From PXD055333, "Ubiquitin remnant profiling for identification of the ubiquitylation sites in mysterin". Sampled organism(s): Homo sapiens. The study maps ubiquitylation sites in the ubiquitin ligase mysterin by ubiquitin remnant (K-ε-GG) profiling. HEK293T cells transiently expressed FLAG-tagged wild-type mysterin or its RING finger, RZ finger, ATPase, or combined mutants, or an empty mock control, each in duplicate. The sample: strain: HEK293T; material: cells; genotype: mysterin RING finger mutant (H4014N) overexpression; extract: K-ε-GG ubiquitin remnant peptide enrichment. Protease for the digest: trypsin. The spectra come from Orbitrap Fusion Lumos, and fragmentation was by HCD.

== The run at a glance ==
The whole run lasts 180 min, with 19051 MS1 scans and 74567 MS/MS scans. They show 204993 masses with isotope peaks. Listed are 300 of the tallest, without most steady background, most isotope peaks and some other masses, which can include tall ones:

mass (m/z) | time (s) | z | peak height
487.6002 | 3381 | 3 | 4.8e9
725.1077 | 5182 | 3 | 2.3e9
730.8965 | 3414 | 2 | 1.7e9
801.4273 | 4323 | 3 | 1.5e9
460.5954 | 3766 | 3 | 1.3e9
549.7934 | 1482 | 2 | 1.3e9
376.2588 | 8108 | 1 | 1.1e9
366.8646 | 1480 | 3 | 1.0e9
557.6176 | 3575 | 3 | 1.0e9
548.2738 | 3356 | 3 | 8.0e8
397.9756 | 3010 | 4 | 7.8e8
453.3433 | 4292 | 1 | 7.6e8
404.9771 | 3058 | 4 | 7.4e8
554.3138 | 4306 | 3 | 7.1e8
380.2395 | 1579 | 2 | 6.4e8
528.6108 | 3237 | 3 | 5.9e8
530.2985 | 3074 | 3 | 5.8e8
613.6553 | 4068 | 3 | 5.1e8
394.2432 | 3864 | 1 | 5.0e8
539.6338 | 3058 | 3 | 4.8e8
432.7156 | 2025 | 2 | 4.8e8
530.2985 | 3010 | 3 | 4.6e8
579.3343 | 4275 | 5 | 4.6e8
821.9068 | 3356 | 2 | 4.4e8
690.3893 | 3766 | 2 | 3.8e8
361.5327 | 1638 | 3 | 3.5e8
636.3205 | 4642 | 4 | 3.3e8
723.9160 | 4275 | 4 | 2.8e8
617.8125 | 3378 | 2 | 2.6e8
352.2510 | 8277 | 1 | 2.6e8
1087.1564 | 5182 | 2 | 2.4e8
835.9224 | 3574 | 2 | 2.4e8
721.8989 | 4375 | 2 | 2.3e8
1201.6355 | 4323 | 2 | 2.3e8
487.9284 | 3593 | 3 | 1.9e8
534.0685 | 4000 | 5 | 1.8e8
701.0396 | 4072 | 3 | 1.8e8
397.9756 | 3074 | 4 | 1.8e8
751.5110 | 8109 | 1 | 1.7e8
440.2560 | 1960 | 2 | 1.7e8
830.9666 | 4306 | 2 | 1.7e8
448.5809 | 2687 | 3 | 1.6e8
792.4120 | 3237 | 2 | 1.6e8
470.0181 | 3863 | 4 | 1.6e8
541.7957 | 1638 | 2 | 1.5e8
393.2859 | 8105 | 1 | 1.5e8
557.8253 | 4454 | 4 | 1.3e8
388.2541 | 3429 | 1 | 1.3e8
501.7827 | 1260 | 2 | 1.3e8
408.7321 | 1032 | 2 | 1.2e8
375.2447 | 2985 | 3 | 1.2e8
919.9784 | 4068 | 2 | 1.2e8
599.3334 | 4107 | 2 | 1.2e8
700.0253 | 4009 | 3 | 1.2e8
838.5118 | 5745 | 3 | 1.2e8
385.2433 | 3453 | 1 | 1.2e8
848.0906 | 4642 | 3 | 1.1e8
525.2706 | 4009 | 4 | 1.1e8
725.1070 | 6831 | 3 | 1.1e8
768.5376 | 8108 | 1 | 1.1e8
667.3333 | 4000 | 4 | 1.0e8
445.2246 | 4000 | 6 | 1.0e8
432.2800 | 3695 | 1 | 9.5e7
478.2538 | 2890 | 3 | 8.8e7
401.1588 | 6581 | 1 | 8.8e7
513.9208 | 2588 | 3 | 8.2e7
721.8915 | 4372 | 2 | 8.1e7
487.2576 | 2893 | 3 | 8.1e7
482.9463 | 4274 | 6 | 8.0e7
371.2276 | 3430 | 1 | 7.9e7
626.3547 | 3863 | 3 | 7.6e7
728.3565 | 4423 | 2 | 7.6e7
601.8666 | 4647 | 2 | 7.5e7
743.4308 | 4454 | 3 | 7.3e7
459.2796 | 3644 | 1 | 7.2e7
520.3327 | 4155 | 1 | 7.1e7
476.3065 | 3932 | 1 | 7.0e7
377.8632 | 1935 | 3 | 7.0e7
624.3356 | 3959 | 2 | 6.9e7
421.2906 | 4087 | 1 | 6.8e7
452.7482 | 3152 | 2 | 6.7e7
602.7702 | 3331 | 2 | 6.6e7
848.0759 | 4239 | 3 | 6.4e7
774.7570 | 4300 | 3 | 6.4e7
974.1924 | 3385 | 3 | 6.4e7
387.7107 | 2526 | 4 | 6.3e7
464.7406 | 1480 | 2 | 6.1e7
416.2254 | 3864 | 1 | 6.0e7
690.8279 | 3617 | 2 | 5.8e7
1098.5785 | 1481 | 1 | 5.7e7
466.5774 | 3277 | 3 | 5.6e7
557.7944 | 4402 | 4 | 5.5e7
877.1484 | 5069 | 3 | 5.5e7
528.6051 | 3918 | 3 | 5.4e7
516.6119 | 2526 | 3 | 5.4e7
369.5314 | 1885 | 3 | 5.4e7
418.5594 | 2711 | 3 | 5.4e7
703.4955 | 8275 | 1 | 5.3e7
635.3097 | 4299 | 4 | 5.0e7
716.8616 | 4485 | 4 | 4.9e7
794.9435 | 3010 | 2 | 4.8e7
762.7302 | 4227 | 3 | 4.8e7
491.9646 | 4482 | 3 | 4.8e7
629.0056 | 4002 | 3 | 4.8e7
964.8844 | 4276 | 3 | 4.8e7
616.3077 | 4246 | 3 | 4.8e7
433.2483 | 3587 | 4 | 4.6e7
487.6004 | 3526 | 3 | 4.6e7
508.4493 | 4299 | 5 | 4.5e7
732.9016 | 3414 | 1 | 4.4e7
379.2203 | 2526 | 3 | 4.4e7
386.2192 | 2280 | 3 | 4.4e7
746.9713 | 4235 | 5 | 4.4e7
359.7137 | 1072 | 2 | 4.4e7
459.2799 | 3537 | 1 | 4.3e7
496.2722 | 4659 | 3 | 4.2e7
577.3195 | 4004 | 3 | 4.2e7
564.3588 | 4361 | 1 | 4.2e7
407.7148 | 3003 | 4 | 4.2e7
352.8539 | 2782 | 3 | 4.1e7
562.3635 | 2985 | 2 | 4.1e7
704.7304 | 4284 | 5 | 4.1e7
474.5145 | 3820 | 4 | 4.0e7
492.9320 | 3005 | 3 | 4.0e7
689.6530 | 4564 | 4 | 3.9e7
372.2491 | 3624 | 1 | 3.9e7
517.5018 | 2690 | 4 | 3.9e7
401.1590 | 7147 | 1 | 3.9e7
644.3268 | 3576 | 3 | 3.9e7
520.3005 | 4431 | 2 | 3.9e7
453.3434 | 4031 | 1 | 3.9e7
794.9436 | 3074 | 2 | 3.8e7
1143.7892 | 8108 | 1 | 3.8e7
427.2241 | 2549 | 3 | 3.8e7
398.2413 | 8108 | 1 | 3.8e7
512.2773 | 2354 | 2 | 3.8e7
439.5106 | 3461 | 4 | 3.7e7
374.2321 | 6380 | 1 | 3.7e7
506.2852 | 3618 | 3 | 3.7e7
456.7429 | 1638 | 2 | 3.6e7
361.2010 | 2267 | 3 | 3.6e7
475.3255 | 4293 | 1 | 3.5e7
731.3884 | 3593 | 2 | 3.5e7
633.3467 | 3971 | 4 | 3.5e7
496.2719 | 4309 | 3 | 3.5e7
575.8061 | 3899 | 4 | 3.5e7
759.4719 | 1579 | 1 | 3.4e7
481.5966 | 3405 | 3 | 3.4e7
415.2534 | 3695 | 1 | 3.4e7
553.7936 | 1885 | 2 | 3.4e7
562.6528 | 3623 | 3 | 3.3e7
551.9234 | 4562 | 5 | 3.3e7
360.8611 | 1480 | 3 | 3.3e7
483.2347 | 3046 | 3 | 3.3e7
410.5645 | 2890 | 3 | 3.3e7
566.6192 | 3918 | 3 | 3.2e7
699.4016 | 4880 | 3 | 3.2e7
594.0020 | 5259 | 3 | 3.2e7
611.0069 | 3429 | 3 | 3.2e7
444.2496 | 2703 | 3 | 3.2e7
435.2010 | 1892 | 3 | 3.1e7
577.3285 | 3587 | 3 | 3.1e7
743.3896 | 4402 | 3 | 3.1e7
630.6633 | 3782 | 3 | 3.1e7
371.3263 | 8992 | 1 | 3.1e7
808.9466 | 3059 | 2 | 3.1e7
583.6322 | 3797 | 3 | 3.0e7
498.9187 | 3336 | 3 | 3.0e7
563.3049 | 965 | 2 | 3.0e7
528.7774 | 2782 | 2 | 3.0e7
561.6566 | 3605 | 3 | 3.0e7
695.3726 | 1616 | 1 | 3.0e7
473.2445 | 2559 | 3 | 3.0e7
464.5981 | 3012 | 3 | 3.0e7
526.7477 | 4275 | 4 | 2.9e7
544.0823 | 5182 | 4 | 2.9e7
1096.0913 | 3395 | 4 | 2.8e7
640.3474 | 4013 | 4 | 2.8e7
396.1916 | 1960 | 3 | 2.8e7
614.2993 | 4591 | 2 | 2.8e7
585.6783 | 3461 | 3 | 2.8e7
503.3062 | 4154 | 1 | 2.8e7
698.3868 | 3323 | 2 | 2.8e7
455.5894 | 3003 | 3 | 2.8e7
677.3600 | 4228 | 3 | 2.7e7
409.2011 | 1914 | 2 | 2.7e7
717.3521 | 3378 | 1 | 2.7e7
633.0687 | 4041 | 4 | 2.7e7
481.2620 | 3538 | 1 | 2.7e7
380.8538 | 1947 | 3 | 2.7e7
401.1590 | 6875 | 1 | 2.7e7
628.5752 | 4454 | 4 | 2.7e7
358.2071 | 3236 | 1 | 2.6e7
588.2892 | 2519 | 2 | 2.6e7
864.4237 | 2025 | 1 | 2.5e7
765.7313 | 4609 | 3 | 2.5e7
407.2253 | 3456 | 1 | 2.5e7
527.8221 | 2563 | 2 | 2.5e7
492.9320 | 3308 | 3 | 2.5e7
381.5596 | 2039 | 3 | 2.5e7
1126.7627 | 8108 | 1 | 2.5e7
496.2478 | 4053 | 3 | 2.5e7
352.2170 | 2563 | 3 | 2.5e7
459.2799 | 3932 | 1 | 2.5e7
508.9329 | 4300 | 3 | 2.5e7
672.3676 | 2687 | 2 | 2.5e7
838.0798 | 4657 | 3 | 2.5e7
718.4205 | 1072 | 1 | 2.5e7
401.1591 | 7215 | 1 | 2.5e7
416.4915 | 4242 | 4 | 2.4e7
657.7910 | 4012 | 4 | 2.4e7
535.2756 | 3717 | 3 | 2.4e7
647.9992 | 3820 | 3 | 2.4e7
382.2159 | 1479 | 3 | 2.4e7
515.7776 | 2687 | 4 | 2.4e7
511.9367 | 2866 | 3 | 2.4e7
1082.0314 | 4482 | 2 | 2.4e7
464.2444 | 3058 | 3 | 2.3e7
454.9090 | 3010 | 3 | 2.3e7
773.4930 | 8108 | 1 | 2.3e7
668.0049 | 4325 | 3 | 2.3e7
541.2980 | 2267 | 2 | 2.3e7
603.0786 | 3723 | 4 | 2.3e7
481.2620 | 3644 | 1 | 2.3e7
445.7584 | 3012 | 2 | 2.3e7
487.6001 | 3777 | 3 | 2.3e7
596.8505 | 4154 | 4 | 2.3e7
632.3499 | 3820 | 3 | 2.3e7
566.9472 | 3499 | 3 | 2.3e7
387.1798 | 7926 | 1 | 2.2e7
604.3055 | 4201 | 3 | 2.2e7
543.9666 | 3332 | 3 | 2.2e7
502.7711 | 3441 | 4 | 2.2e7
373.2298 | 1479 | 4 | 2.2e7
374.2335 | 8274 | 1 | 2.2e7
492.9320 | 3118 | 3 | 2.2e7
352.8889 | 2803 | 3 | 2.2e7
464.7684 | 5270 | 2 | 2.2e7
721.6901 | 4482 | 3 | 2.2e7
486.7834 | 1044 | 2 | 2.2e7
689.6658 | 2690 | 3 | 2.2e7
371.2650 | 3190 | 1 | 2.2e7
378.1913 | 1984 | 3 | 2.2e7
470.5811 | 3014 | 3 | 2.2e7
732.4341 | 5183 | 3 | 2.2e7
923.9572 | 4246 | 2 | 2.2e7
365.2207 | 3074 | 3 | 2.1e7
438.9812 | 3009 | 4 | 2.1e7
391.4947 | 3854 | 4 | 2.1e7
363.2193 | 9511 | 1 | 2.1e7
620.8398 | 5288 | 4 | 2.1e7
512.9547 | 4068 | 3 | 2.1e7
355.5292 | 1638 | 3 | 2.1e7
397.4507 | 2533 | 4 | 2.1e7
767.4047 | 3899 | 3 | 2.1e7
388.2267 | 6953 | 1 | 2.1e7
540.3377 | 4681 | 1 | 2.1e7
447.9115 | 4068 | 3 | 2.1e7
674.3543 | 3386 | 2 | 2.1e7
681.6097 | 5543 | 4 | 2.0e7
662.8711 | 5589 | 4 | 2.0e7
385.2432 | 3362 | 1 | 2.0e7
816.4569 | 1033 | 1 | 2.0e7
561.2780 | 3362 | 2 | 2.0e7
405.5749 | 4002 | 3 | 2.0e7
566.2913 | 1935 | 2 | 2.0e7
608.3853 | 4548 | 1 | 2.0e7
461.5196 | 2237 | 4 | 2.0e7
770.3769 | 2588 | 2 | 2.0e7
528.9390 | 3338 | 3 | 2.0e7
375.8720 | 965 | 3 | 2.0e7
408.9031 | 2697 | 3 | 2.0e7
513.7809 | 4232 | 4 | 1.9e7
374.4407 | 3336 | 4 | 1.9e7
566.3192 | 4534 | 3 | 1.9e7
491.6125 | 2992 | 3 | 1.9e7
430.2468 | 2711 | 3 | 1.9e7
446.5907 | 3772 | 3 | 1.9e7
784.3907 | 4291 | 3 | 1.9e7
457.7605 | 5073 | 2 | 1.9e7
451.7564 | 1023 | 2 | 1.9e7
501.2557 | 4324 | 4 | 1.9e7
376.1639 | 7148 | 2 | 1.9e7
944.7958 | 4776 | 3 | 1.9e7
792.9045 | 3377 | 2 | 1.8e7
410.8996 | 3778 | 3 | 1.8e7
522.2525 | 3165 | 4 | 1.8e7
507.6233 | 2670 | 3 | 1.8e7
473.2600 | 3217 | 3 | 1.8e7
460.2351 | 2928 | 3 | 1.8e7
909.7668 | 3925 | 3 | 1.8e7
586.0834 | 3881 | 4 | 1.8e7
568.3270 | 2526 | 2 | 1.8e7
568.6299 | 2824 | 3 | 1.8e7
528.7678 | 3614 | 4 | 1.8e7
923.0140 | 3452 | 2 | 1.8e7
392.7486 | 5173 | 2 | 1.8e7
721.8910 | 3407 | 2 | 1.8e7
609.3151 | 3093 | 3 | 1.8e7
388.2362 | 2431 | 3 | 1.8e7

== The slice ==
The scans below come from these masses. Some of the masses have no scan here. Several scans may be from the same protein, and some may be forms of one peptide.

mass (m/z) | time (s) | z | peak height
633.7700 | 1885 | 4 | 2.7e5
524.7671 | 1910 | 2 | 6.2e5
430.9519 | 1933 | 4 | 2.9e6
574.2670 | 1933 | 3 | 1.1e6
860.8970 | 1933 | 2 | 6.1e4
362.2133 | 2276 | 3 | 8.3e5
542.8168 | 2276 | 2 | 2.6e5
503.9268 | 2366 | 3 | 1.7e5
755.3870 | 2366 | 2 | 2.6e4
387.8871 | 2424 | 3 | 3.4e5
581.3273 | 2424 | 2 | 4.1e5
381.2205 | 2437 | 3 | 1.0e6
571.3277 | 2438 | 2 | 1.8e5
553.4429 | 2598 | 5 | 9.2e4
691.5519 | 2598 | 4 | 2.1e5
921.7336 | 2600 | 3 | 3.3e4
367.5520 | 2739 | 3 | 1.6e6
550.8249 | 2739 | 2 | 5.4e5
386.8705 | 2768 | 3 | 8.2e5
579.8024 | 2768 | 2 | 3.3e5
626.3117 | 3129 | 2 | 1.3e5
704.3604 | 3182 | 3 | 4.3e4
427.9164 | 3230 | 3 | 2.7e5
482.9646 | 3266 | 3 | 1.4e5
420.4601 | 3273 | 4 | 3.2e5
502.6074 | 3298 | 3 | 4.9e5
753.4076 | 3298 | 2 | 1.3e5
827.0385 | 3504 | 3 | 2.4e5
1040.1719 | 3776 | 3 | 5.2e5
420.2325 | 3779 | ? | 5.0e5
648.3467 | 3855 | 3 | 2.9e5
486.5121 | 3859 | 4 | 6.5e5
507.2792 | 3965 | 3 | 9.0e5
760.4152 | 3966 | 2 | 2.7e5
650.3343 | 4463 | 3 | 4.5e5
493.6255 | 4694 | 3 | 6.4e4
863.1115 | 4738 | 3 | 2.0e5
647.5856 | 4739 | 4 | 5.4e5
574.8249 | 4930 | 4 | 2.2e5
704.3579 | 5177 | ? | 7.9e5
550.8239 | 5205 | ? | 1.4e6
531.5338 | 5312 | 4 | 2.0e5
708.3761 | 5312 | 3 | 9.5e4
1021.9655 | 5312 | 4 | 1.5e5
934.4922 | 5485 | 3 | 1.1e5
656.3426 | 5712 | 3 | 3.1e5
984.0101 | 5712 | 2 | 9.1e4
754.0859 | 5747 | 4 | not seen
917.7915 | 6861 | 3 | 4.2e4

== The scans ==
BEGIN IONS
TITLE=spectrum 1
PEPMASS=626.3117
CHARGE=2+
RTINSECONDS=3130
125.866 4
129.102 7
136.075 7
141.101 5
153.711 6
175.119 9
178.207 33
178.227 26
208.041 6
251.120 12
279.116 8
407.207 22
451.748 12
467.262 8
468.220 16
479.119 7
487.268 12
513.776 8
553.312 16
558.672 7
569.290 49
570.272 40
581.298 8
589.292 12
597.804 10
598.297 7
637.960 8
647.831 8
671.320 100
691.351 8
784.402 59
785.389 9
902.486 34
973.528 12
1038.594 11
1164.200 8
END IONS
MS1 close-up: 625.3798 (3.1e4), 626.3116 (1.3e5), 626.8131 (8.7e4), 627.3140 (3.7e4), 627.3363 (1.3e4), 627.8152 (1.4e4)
ID: (-17.03)-QNK(+114.04)LTYTMR [firm]
Peak assignments: 136.075 -> imm. Y, 175.119 -> y1, 407.207 -> y3, 468.220 -> b3, 513.776 -> y7++, 553.312 -> a4, 570.272 -> y4, 581.298 -> b4, 671.320 -> y5, 784.402 -> y6

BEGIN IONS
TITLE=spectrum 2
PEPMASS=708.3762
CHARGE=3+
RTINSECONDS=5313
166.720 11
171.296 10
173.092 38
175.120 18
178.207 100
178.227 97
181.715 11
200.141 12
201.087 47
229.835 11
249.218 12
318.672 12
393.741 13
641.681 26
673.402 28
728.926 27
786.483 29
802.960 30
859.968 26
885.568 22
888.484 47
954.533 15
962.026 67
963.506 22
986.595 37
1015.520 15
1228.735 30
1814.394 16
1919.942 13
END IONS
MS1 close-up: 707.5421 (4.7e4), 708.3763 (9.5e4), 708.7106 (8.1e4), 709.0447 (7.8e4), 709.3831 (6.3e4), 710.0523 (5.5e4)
ID: AEFGDFDIK(+114.04)TVLQEIKR [firm]
Peak assignments: 173.092 -> a2, 175.120 -> y1, 200.141 -> y3-NH3++, 201.087 -> b2, 393.741 -> y6++, 641.681 -> y15+++, 673.402 -> y5, 728.926 -> y11++, 786.483 -> y6, 859.968 -> y13++, 885.568 -> y7, 888.484 -> y14++, 962.026 -> y15++, 986.595 -> y8, 1228.735 -> y9

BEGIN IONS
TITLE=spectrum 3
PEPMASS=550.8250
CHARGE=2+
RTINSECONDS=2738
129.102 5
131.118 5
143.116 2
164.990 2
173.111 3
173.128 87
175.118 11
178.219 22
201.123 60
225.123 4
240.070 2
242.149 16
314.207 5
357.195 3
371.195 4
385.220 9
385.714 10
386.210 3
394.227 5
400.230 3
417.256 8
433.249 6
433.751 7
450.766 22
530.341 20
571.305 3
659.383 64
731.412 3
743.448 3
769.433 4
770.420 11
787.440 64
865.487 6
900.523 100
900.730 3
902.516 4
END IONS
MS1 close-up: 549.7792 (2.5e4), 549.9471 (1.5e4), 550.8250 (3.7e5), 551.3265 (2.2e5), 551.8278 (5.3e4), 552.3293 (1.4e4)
ID: TVLQEIK(+114.04)R [firm]
Peak assignments: 173.128 -> a2, 175.118 -> y1, 201.123 -> b2, 242.149 -> internal LQ, 314.207 -> b3, 371.195 -> internal LQE, 385.220 -> y5-H2O++, 385.714 -> y5-NH3++, 394.227 -> y5++, 400.230 -> y2-NH3, 417.256 -> y2, 450.766 -> y6++, 530.341 -> y3, 571.305 -> b5, 659.383 -> y4, 769.433 -> y5-H2O, 770.420 -> y5-NH3, 787.440 -> y5, 900.523 -> y6

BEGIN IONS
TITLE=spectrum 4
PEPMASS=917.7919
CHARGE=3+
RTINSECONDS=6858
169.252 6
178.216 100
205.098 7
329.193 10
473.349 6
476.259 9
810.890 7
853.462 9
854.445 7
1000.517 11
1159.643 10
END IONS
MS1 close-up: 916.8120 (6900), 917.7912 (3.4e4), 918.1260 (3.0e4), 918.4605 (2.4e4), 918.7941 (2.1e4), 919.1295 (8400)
ID: FGALLSDQGFDLMNK(+114.04)FLTYFPGR [tentative]
Peak assignments: 205.098 -> b2, 329.193 -> y3, 476.259 -> y4, 853.462 -> y7, 1000.517 -> y8

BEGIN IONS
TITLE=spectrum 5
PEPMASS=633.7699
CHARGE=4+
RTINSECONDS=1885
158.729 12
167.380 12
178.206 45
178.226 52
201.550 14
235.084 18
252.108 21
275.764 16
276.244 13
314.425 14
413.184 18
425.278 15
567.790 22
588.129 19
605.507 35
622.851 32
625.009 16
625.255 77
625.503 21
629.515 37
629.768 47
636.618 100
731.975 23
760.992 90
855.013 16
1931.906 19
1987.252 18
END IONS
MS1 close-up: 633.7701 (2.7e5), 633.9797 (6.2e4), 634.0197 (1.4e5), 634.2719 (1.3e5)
ID: NHSGNDERDEEDEERESK(+114.04)SR [tentative]
Peak assignments: 235.084 -> b2-NH3, 252.108 -> b2, 567.790 -> y8++, 629.515 -> precursor-NH3++++, 629.768 -> precursor-NH3++++ isotope, 636.618 -> y14+++, 731.975 -> y17+++, 760.992 -> y18+++

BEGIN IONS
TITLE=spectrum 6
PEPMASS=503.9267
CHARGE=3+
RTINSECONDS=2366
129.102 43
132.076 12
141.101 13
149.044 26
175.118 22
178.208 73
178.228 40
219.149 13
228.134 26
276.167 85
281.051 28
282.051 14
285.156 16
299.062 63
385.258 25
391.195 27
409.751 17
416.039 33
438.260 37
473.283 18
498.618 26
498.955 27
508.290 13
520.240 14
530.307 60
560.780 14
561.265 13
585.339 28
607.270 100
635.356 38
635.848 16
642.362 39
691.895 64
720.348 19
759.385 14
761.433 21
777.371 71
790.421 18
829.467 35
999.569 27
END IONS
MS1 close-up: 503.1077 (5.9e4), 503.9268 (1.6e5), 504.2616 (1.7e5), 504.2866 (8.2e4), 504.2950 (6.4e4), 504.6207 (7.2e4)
ID: KTNFK(+114.04)GLSEDTR [good]
Peak assignments: 175.118 -> y1, 276.167 -> y2, 391.195 -> y3, 520.240 -> y4, 607.270 -> y5, 720.348 -> y6, 777.371 -> y7, 790.421 -> b6

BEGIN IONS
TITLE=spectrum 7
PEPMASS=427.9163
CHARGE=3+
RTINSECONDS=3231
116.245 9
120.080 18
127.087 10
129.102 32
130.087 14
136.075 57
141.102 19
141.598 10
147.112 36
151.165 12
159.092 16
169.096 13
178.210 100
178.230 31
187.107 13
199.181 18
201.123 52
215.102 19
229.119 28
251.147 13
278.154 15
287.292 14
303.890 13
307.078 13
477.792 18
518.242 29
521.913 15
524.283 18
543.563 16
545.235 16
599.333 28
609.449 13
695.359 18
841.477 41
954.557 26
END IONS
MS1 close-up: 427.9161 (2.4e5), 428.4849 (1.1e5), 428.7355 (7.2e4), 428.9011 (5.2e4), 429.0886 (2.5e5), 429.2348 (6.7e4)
ID: VDILK(+114.04)AHLMK [firm]
Peak assignments: 129.102 -> y1-H2O, 130.087 -> y1-NH3, 147.112 -> y1, 187.107 -> a2, 215.102 -> b2, 278.154 -> y2, 599.333 -> y5, 841.477 -> y6, 954.557 -> y7

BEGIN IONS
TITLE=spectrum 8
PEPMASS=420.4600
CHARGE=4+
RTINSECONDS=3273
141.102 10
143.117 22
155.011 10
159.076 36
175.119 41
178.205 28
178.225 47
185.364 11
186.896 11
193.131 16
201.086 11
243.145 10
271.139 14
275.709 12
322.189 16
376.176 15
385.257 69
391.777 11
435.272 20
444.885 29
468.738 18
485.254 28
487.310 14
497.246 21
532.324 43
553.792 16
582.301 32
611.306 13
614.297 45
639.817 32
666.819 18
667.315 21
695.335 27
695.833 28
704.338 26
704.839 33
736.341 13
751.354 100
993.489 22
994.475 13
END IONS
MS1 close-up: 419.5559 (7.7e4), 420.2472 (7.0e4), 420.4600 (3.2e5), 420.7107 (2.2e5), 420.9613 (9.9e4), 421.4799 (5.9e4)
ID: ISAEDGLK(+114.04)HEYFR [firm]
Peak assignments: 159.076 -> internal SA, 175.119 -> y1, 201.086 -> internal AE, 322.189 -> y2, 376.176 -> y5++, 485.254 -> y3, 497.246 -> y6++, 553.792 -> y7++, 582.301 -> y8++, 614.297 -> y4, 639.817 -> y9++, 695.335 -> y10-H2O++, 695.833 -> y10-NH3++, 704.338 -> y10++, 704.839 -> y10++ isotope, 751.354 -> y5, 993.489 -> y6

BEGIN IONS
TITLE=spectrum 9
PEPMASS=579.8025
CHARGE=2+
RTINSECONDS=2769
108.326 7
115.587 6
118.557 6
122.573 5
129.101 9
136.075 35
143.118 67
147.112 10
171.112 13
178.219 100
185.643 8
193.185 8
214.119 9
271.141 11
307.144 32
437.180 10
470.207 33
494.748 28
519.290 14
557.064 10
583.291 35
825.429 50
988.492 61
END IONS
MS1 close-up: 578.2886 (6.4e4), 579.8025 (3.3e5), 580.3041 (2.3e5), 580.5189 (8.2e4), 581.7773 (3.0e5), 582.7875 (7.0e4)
ID: GIYK(+114.04)LYC(+57.02)K [firm]
Peak assignments: 129.101 -> y1-H2O, 136.075 -> imm. Y, 143.118 -> a2, 147.112 -> y1, 171.112 -> b2, 307.144 -> y2, 470.207 -> y3, 494.748 -> y6++, 519.290 -> internal IYK(+114.04), 583.291 -> y4, 825.429 -> y5, 988.492 -> y6

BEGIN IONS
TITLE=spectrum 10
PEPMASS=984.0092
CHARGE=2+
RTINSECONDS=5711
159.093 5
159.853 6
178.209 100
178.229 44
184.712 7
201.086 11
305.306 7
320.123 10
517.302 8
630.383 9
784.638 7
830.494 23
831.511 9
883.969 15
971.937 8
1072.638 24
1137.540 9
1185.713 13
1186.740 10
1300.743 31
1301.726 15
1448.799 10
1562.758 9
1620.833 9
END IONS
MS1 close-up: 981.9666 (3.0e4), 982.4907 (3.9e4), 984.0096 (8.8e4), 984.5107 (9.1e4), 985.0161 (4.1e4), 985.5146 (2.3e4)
Against scan 2, the neutral mass is about 156.10 Da lighter. Recurring here: that scan's b2. Moved by the same mass, divided by the ion's charge: that scan's y5 to 517.302 (y4 here), y6 to 630.383 (y5 here), y8 to 830.494 (y7 here), y9 to 1072.638 (y8 here), y15++ to 883.969 (y14++ here).
ID: AEFGDFDIK(+114.04)TVLQEIK [good]
Peak assignments: 201.086 -> b2, 320.123 -> internal FGD, 517.302 -> y4, 630.383 -> y5, 830.494 -> y7, 883.969 -> y14++, 1072.638 -> y8, 1137.540 -> b9, 1185.713 -> y9, 1300.743 -> y10

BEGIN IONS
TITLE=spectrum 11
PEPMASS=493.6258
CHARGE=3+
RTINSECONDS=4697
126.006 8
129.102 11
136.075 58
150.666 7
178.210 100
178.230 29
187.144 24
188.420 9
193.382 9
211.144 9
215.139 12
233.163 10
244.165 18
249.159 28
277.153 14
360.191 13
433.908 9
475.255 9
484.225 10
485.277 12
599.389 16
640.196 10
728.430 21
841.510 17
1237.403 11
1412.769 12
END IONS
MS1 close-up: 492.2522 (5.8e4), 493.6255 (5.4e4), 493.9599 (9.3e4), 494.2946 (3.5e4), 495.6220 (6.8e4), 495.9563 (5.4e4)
ID: YITLFIEK(+114.04)LPK [firm]
Peak assignments: 129.102 -> y1-H2O, 136.075 -> imm. Y, 244.165 -> y2, 249.159 -> a2, 277.153 -> b2, 360.191 -> b3-H2O, 599.389 -> y4, 728.430 -> y5, 841.510 -> y6

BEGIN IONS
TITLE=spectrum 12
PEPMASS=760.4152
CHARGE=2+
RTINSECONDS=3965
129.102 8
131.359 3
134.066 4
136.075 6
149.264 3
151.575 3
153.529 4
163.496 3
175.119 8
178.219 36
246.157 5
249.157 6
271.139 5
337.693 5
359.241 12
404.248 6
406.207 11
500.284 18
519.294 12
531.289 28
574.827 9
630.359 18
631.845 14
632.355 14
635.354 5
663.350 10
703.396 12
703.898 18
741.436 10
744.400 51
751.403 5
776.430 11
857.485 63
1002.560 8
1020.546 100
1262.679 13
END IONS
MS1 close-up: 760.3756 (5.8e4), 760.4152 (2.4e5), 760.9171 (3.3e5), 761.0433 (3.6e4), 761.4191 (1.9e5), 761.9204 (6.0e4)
ID: SGLK(+114.04)YINVGDLAR [firm]
Peak assignments: 136.075 -> imm. Y, 175.119 -> y1, 246.157 -> y2, 271.139 -> internal NVG, 359.241 -> y3, 406.207 -> internal K(+114.04)Y, 500.284 -> b4, 519.294 -> internal LK(+114.04)Y, 531.289 -> y5, 630.359 -> y6, 631.845 -> y10++, 635.354 -> a5, 663.350 -> b5, 744.400 -> y7, 751.403 -> precursor-H2O++, 776.430 -> b6, 857.485 -> y8, 1020.546 -> y9, 1262.679 -> y10

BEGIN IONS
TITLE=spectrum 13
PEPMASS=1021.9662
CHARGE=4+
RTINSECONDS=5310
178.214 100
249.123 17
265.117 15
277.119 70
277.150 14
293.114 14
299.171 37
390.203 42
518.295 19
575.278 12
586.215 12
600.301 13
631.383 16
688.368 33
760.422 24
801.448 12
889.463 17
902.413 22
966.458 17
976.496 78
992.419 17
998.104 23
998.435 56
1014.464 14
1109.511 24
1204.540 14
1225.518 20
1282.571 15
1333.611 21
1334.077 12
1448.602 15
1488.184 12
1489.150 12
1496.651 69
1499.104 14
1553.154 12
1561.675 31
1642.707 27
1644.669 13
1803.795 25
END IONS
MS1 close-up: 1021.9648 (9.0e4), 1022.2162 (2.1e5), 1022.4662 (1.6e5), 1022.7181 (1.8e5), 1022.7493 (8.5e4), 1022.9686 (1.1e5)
ID: FEIINAIYEPTEEEC(+57.02)EWKPDEEDEISEELK(+114.04)EK [good]
Peak assignments: 249.123 -> a2, 265.117 -> internal YE-CO, 277.119 -> b2, 293.114 -> internal YE, 299.171 -> internal INA, 390.203 -> b3, 518.295 -> y3, 600.301 -> b5-NH3, 631.383 -> y4, 688.368 -> b6, 760.422 -> y5, 801.448 -> b7, 889.463 -> y6, 902.413 -> y14++, 966.458 -> y15++, 976.496 -> y7, 998.104 -> y23+++, 998.435 -> y23+++ isotope, 1496.651 -> y23++, 1642.707 -> y25++

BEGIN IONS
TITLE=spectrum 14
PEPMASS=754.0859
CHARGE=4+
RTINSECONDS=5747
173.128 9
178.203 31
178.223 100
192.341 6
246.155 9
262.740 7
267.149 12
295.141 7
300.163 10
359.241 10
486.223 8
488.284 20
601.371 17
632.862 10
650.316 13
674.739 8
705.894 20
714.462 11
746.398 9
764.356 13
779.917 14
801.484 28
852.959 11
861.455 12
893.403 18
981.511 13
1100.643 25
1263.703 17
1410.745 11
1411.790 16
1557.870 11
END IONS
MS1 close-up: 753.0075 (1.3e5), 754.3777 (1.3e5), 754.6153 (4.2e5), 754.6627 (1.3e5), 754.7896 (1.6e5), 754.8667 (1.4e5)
ID: no reliable match

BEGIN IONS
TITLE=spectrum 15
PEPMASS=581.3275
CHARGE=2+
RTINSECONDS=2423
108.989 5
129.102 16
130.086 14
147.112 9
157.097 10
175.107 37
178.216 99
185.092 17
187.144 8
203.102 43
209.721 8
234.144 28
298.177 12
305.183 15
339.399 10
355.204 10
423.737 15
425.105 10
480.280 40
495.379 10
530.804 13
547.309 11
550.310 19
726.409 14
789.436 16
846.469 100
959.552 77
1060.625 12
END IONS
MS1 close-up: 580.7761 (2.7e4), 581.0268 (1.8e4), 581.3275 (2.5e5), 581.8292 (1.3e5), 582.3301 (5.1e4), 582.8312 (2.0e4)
ID: TTLGK(+114.04)ELASK [firm]
Peak assignments: 129.102 -> y1-H2O, 130.086 -> y1-NH3, 147.112 -> y1, 175.107 -> a2, 185.092 -> b2-H2O, 203.102 -> b2, 234.144 -> y2, 298.177 -> b3-H2O, 305.183 -> y3, 423.737 -> y7++, 480.280 -> y8++, 530.804 -> y9++, 547.309 -> y5, 846.469 -> y7, 959.552 -> y8

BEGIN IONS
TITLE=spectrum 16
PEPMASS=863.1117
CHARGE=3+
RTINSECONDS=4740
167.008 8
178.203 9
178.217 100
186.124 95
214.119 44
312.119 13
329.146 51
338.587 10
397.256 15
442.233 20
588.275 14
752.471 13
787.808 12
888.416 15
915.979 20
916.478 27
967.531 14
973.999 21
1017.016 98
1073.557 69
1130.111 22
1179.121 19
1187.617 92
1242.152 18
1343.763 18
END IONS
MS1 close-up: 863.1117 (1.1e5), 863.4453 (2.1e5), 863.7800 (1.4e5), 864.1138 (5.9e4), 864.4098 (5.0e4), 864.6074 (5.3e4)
ID: NVDLLSDMVQEHDEPILK(+114.04)HLK [good]
Peak assignments: 186.124 -> a2, 214.119 -> b2, 312.119 -> b3-NH3, 329.146 -> b3, 397.256 -> y3, 442.233 -> b4, 752.471 -> y5, 888.416 -> b8, 915.979 -> y14++, 916.478 -> y14++ isotope, 1017.016 -> y16++, 1073.557 -> y17++, 1130.111 -> y18++, 1187.617 -> y19++, 1343.763 -> y10

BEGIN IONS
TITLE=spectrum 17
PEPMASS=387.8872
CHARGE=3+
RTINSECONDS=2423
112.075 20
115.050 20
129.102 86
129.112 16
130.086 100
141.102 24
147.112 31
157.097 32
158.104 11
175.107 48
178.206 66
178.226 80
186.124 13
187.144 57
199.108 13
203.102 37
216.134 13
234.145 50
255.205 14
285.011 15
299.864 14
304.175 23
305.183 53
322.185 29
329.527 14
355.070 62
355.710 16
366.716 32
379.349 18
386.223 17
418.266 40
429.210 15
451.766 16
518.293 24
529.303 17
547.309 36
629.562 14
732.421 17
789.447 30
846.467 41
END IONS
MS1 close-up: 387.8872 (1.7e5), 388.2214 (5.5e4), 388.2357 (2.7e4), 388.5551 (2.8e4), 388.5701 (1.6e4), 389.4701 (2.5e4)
The same neutral mass as scan 15, in a different charge state and at about the same time. Shared peaks include scan 15's b2, y1, y2, y3, y5 and y7.
ID: TTLGK(+114.04)ELASK [firm]
Peak assignments: 129.102 -> y1-H2O, 130.086 -> y1-NH3, 147.112 -> y1, 175.107 -> a2, 203.102 -> b2, 216.134 -> y2-H2O, 234.145 -> y2, 305.183 -> y3, 386.223 -> y6-H2O++, 418.266 -> y4, 429.210 -> internal GK(+114.04)E, 529.303 -> y5-H2O, 547.309 -> y5, 789.447 -> y6, 846.467 -> y7

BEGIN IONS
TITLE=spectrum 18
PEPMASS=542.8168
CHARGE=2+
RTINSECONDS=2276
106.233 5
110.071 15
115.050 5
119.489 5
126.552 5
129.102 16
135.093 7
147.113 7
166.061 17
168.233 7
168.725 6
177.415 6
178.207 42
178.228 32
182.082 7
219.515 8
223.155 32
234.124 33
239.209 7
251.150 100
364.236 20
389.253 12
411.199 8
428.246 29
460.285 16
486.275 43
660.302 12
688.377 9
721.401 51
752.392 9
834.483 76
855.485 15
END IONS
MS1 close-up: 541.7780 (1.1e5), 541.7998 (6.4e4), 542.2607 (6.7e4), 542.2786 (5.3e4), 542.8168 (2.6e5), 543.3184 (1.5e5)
ID: LHIFNAK(+114.04)K [firm]
Peak assignments: 110.071 -> imm. H, 129.102 -> y1-H2O, 147.113 -> y1, 223.155 -> a2, 251.150 -> b2, 364.236 -> b3, 389.253 -> y2, 460.285 -> y3, 486.275 -> y7++, 721.401 -> y5, 834.483 -> y6

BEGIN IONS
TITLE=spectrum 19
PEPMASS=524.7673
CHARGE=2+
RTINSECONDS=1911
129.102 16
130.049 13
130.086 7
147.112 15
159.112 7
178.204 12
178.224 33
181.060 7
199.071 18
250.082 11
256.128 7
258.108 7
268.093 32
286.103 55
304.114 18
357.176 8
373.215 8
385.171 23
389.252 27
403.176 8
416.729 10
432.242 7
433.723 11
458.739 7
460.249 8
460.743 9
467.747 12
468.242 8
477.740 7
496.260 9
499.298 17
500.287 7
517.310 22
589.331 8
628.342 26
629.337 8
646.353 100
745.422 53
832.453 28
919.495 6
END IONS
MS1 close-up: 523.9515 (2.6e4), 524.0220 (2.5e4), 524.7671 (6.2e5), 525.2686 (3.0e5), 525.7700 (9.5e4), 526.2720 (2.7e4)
ID: (+42.01)-SSSVEQK(+114.04)K [firm]
Peak assignments: 129.102 -> y1-H2O, 130.049 -> b1, 130.086 -> y1-NH3, 147.112 -> y1, 199.071 -> b2-H2O, 258.108 -> internal EQ, 286.103 -> b3-H2O, 304.114 -> b3, 357.176 -> internal VEQ, 373.215 -> y5++, 385.171 -> b4-H2O, 389.252 -> y2, 403.176 -> b4, 416.729 -> y6++, 460.249 -> y7++, 499.298 -> y3-H2O, 500.287 -> y3-NH3, 517.310 -> y3, 628.342 -> y4-H2O, 646.353 -> y4, 745.422 -> y5, 832.453 -> y6, 919.495 -> y7

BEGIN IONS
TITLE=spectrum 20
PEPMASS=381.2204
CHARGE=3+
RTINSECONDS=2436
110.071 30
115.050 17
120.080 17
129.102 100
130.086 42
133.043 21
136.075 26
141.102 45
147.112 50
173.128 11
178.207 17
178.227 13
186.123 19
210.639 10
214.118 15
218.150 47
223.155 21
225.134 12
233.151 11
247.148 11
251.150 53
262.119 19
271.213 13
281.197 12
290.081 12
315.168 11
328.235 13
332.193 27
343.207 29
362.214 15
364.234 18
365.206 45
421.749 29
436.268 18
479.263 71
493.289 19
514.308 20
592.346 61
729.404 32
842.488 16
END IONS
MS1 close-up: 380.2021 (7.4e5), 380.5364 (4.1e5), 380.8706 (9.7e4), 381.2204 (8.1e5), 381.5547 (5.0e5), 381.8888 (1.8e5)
ID: GK(+114.04)LHIFNAK [firm]
Peak assignments: 110.071 -> imm. H, 120.080 -> imm. F, 129.102 -> y1-H2O, 130.086 -> y1-NH3, 147.112 -> y1, 218.150 -> y2, 223.155 -> internal LH-CO, 251.150 -> internal LH, 262.119 -> internal FN, 315.168 -> y3-NH3, 332.193 -> y3, 362.214 -> y8+++, 364.234 -> internal LHI, 365.206 -> y6++, 421.749 -> y7++, 479.263 -> y4, 493.289 -> internal K(+114.04)LH, 592.346 -> y5, 729.404 -> y6, 842.488 -> y7

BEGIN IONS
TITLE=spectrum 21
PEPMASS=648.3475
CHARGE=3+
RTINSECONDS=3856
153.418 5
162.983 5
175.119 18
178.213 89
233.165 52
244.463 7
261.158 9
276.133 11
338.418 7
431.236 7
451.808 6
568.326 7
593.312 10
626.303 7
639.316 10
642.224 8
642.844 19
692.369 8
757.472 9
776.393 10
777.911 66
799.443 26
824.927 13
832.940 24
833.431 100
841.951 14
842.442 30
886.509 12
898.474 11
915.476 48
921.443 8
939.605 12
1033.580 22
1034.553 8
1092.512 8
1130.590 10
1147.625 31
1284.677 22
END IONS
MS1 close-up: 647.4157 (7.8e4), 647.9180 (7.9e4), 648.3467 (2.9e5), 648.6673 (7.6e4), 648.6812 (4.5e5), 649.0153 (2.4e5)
ID: IFQGNVHNFEK(+114.04)NLLR [firm]
Peak assignments: 175.119 -> y1, 233.165 -> a2, 261.158 -> b2, 276.133 -> internal FQ, 642.844 -> y9++, 692.369 -> y10++, 757.472 -> y5, 777.911 -> y12++, 832.940 -> y13-H2O++, 833.431 -> y13-NH3++, 841.951 -> y13++, 886.509 -> y6, 915.476 -> y14++, 1033.580 -> y7, 1130.590 -> y8-NH3, 1147.625 -> y8, 1284.677 -> y9

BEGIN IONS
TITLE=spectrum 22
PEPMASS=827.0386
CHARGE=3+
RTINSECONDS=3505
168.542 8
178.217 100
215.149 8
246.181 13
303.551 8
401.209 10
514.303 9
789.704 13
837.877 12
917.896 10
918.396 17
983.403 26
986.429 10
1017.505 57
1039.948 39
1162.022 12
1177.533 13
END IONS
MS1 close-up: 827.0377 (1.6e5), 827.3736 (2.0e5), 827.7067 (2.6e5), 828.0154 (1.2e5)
ID: GTK(+114.04)LMC(+57.02)SLC(+57.02)HC(+57.02)PGATIGC(+57.02)DVK [good]
Peak assignments: 246.181 -> y2, 401.209 -> b3, 514.303 -> b4, 837.877 -> y15++, 917.896 -> y16++, 918.396 -> y16++ isotope, 983.403 -> y17++, 1017.505 -> y10, 1039.948 -> y18++, 1177.533 -> y11

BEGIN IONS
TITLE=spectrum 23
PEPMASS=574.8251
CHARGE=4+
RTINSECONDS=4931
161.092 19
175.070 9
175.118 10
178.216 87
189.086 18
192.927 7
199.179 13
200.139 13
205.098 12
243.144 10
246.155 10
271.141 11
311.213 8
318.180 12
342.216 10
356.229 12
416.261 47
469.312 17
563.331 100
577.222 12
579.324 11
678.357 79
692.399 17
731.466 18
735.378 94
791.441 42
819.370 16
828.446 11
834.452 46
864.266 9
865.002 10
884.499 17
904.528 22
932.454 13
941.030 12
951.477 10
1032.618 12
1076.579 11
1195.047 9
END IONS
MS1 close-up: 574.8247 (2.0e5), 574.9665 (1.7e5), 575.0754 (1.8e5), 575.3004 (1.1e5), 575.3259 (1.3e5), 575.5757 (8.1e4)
ID: TSNLLLSHAGILK(+114.04)VGDFGLAR [firm]
Peak assignments: 161.092 -> a2, 175.118 -> y1, 189.086 -> b2, 205.098 -> internal FG, 246.155 -> y2, 318.180 -> internal FGL, 342.216 -> y3-NH3, 356.229 -> internal LK(+114.04), 416.261 -> y4, 469.312 -> internal ILK(+114.04), 563.331 -> y5, 678.357 -> y6, 735.378 -> y7, 834.452 -> y8, 884.499 -> y16++, 941.030 -> b17++, 1076.579 -> y9

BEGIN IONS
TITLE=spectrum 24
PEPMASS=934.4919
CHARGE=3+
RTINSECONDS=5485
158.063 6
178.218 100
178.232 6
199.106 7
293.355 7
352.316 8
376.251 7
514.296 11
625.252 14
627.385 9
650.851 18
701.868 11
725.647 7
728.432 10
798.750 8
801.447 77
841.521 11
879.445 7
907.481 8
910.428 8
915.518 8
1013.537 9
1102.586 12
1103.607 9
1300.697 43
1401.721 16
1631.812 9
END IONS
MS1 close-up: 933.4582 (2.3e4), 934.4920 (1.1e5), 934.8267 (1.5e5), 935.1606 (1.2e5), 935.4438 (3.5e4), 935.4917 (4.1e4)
ID: EESESVLTLK(+114.04)GLTPTGMLPSGVLSGGK [tentative]
Peak assignments: 514.296 -> internal TLK(+114.04)G, 650.851 -> y14++, 801.447 -> y9, 907.481 -> y18++, 1102.586 -> y12, 1300.697 -> y14, 1401.721 -> y15

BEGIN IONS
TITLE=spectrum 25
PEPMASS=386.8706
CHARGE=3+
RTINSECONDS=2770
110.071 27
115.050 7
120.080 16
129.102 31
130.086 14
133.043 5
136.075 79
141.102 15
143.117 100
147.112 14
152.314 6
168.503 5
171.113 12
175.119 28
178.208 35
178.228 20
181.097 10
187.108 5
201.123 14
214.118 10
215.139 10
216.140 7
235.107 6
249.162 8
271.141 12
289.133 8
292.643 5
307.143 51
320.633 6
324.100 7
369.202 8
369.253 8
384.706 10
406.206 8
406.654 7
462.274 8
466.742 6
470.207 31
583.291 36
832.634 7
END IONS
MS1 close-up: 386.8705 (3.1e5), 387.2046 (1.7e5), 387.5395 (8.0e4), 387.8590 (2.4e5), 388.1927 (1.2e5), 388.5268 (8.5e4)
Same neutral mass as scan 9, at another charge and at about the same time. The peaks in common include that scan's b2, y1, y2, y3 and y4.
ID: GIYK(+114.04)LYC(+57.02)K [firm]
Peak assignments: 129.102 -> y1-H2O, 130.086 -> y1-NH3, 133.043 -> imm. C(cam), 136.075 -> imm. Y, 143.117 -> a2, 147.112 -> y1, 171.113 -> b2, 289.133 -> y2-H2O, 307.143 -> y2, 324.100 -> internal YC(+57.02), 406.206 -> internal YK(+114.04), 470.207 -> y3, 583.291 -> y4

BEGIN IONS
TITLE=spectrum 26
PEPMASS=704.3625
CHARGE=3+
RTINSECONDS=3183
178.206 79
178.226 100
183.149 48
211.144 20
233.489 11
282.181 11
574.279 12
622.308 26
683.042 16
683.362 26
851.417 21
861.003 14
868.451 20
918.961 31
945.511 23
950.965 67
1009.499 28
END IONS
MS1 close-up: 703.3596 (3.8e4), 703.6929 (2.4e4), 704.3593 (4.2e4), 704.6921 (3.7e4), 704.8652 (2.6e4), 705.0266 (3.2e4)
ID: no confident match

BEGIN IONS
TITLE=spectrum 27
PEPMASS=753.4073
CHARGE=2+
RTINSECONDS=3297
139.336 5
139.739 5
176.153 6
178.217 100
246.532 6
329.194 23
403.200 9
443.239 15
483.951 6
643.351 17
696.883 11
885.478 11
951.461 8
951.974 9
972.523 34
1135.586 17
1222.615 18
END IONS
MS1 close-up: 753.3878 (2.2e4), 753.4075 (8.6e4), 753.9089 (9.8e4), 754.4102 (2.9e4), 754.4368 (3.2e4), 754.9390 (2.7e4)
ID: LGLSYSK(+114.04)SLNPGR [firm]
Peak assignments: 329.194 -> y3, 443.239 -> y4, 643.351 -> y6, 885.478 -> y7, 972.523 -> y8, 1135.586 -> y9, 1222.615 -> y10

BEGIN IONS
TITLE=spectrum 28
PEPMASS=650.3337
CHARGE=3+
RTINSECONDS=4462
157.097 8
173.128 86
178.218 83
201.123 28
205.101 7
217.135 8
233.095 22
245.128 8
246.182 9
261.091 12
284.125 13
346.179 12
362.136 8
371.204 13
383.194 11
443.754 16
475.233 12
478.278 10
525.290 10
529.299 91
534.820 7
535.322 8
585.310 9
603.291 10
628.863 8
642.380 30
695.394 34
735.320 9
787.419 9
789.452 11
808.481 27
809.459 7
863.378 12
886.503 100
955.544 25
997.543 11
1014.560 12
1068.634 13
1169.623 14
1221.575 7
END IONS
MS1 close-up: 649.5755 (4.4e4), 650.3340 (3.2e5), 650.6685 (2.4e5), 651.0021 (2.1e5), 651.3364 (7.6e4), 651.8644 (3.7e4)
ID: SLMETMK(+114.04)QPFLPGEVK [firm]
Peak assignments: 173.128 -> a2, 201.123 -> b2, 205.101 -> internal TM-CO, 217.135 -> internal PF-CO, 233.095 -> internal TM, 245.128 -> internal PF, 246.182 -> y2, 261.091 -> internal ME, 284.125 -> internal PGE, 362.136 -> internal MET, 371.204 -> internal K(+114.04)Q, 383.194 -> internal PGEV, 443.754 -> y8++, 475.233 -> internal TMK(+114.04), 529.299 -> y5, 603.291 -> internal TMK(+114.04)Q, 628.863 -> y10++, 642.380 -> y6, 789.452 -> y7, 886.503 -> y8, 997.543 -> y9-NH3, 1014.560 -> y9

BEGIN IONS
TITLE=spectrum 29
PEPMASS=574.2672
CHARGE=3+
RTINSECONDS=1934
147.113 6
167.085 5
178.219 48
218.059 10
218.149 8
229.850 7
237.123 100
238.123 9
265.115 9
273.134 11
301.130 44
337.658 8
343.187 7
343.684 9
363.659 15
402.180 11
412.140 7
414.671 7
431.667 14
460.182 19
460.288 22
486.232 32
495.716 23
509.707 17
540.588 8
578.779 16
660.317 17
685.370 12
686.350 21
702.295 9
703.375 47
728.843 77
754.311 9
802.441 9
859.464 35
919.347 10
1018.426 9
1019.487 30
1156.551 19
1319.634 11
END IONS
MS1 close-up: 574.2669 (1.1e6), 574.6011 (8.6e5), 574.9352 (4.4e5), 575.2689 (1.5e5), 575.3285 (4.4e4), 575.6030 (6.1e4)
ID: TYHYHC(+57.02)GVQDK(+114.04)AK [firm]
Peak assignments: 147.113 -> y1, 218.059 -> internal C(+57.02)G, 218.149 -> y2, 237.123 -> a2, 265.115 -> b2, 273.134 -> internal YH-CO, 301.130 -> internal YH, 343.187 -> y5-H2O++, 402.180 -> b3, 431.667 -> b6++, 460.182 -> b7++, 460.288 -> y3, 486.232 -> y11+++, 509.707 -> b8++, 540.588 -> y12+++, 578.779 -> y9++, 660.317 -> y10++, 685.370 -> y5-H2O, 686.350 -> y5-NH3, 702.295 -> b5, 703.375 -> y5, 728.843 -> y11++, 802.441 -> y6, 859.464 -> y7, 919.347 -> b7, 1018.426 -> b8, 1019.487 -> y8, 1156.551 -> y9, 1319.634 -> y10

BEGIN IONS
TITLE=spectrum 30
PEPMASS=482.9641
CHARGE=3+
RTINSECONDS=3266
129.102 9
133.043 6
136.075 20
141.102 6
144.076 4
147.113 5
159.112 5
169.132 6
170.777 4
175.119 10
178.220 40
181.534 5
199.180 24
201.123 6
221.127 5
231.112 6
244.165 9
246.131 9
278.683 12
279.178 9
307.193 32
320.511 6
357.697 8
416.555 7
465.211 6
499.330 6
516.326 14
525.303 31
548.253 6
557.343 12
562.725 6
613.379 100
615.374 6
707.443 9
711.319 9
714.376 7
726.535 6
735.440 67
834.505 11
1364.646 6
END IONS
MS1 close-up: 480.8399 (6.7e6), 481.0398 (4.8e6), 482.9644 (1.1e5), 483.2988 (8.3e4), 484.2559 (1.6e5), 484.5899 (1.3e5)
ID: KGPELPLVPVK(+114.04)R [good]
Peak assignments: 175.119 -> y1, 307.193 -> y4++, 516.326 -> y3, 525.303 -> b5, 613.379 -> y4, 707.443 -> a7, 735.440 -> b7, 834.505 -> b8

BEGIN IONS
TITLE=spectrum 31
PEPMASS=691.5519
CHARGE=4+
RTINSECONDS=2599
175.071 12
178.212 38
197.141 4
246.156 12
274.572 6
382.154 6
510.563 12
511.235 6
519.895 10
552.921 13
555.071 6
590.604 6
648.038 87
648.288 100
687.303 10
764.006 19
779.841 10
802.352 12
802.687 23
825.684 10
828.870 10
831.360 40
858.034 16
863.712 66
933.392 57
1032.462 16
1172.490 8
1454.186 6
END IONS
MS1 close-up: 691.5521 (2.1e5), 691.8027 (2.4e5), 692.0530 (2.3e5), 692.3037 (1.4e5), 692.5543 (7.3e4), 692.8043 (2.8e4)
ID: SSPSDTRPK(+114.04)C(+57.02)GFC(+57.02)HVGEEENEAR [good]
Peak assignments: 175.071 -> b2, 246.156 -> y2, 648.038 -> y21++++, 648.288 -> y21++++ isotope, 687.303 -> precursor-NH3++++, 764.006 -> y18+++, 802.352 -> y19+++, 802.687 -> y19+++ isotope, 831.360 -> y20+++, 933.392 -> y8, 1032.462 -> y9

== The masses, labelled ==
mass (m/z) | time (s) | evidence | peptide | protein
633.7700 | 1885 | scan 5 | NHSGNDERDEEDEERESK(+114.04)SR (uncertain) | PHF6, if the peptide is right
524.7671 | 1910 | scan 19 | (+42.01)-SSSVEQK(+114.04)K | PHF6
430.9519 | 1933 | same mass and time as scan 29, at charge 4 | TYHYHC(+57.02)GVQDK(+114.04)AK | PHF6
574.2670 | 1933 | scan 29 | TYHYHC(+57.02)GVQDK(+114.04)AK | PHF6
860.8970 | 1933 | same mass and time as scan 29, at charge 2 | TYHYHC(+57.02)GVQDK(+114.04)AK | PHF6
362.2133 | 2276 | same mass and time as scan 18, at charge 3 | LHIFNAK(+114.04)K | PHF6
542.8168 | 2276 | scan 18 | LHIFNAK(+114.04)K | PHF6
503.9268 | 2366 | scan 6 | KTNFK(+114.04)GLSEDTR | PHF6
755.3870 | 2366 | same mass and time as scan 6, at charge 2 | KTNFK(+114.04)GLSEDTR | PHF6
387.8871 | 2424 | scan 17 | TTLGK(+114.04)ELASK | AK6
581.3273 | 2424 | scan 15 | TTLGK(+114.04)ELASK | AK6
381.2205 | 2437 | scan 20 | GK(+114.04)LHIFNAK | PHF6
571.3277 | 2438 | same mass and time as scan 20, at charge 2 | GK(+114.04)LHIFNAK | PHF6
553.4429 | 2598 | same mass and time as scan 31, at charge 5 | SSPSDTRPK(+114.04)C(+57.02)GFC(+57.02)HVGEEENEAR | PHF6
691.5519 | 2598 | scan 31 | SSPSDTRPK(+114.04)C(+57.02)GFC(+57.02)HVGEEENEAR | PHF6
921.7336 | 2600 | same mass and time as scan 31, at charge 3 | SSPSDTRPK(+114.04)C(+57.02)GFC(+57.02)HVGEEENEAR | PHF6
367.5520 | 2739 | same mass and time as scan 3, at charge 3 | TVLQEIK(+114.04)R | PHF6
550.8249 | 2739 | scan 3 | TVLQEIK(+114.04)R | PHF6
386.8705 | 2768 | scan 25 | GIYK(+114.04)LYC(+57.02)K | PHF6
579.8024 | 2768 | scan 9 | GIYK(+114.04)LYC(+57.02)K | PHF6
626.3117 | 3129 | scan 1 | (-17.03)-QNK(+114.04)LTYTMR | SNRNP40
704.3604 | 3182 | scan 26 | not assigned | -
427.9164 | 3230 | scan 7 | VDILK(+114.04)AHLMK | PPP3CA (or a close relative)
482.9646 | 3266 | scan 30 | KGPELPLVPVK(+114.04)R | SNRNP40
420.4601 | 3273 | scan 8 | ISAEDGLK(+114.04)HEYFR | CDK11B (or a close relative)
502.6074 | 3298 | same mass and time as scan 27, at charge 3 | LGLSYSK(+114.04)SLNPGR | HPS6
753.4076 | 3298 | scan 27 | LGLSYSK(+114.04)SLNPGR | HPS6
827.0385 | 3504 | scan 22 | GTK(+114.04)LMC(+57.02)SLC(+57.02)HC(+57.02)PGATIGC(+57.02)DVK | PHF6
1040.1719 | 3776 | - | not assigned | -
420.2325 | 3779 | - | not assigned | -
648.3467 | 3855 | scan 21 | IFQGNVHNFEK(+114.04)NLLR | SNRNP40
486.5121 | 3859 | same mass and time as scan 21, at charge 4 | IFQGNVHNFEK(+114.04)NLLR | SNRNP40
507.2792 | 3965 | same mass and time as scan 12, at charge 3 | SGLK(+114.04)YINVGDLAR | AK6
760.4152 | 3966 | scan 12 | SGLK(+114.04)YINVGDLAR | AK6
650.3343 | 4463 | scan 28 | SLMETMK(+114.04)QPFLPGEVK | CDK11B (or a close relative)
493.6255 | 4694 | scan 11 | YITLFIEK(+114.04)LPK | STAMBP
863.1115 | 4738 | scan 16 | NVDLLSDMVQEHDEPILK(+114.04)HLK | NAP1L1
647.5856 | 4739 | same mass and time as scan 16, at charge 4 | NVDLLSDMVQEHDEPILK(+114.04)HLK | NAP1L1
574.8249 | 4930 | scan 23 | TSNLLLSHAGILK(+114.04)VGDFGLAR | CDK11B (or a close relative)
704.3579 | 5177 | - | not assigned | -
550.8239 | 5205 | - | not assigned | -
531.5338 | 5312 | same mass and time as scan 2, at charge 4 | AEFGDFDIK(+114.04)TVLQEIKR | PHF6
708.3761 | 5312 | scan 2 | AEFGDFDIK(+114.04)TVLQEIKR | PHF6
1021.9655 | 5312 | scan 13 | FEIINAIYEPTEEEC(+57.02)EWKPDEEDEISEELK(+114.04)EK | NAP1L1
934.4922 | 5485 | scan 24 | EESESVLTLK(+114.04)GLTPTGMLPSGVLSGGK (uncertain) | PPP3CA (or a close relative), if the peptide is right
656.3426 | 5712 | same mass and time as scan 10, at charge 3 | AEFGDFDIK(+114.04)TVLQEIK | PHF6
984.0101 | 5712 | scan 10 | AEFGDFDIK(+114.04)TVLQEIK | PHF6
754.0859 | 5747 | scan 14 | not assigned | -
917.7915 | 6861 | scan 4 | FGALLSDQGFDLMNK(+114.04)FLTYFPGR (uncertain) | CDK11B (or a close relative), if the peptide is right

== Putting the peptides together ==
- Scans 1, 21 and 30: 3 peptides of U5 small nuclear ribonucleoprotein 40 kDa protein (SNRNP40, Q96DI7). These scans cover residues 8-19, 224-232 and 276-290 of its 357 residues.
- Scans 2, 3, 6, 9, 10, 18, 19, 20, 22, 25, 29 and 31: 11 peptides of PHD finger protein 6 (PHF6, Q8IWS0). These scans cover residues 2-9, 77-97, 169-180, 203-235, 258-274, 300-312 and 320-327 of its 365 residues. Scan 5 may belong here too.
- Scans 8, 23 and 28: 3 peptides of Cyclin-dependent kinase 11B (CDK11B, P21127). These scans cover residues 525-540, 565-585 and 712-724 of its 795 residues. Each could also come from a close relative. Scan 4 may belong here too.
- Scans 12, 15 and 17: 2 peptides of Adenylate kinase isoenzyme 6 (AK6, Q9Y3D8). These scans cover residues 17-39 of its 172 residues.
- Scans 13 and 16: 2 peptides of Nucleosome assembly protein 1-like 1 (NAP1L1, P55209). These scans cover residues 118-149 and 177-197 of its 391 residues.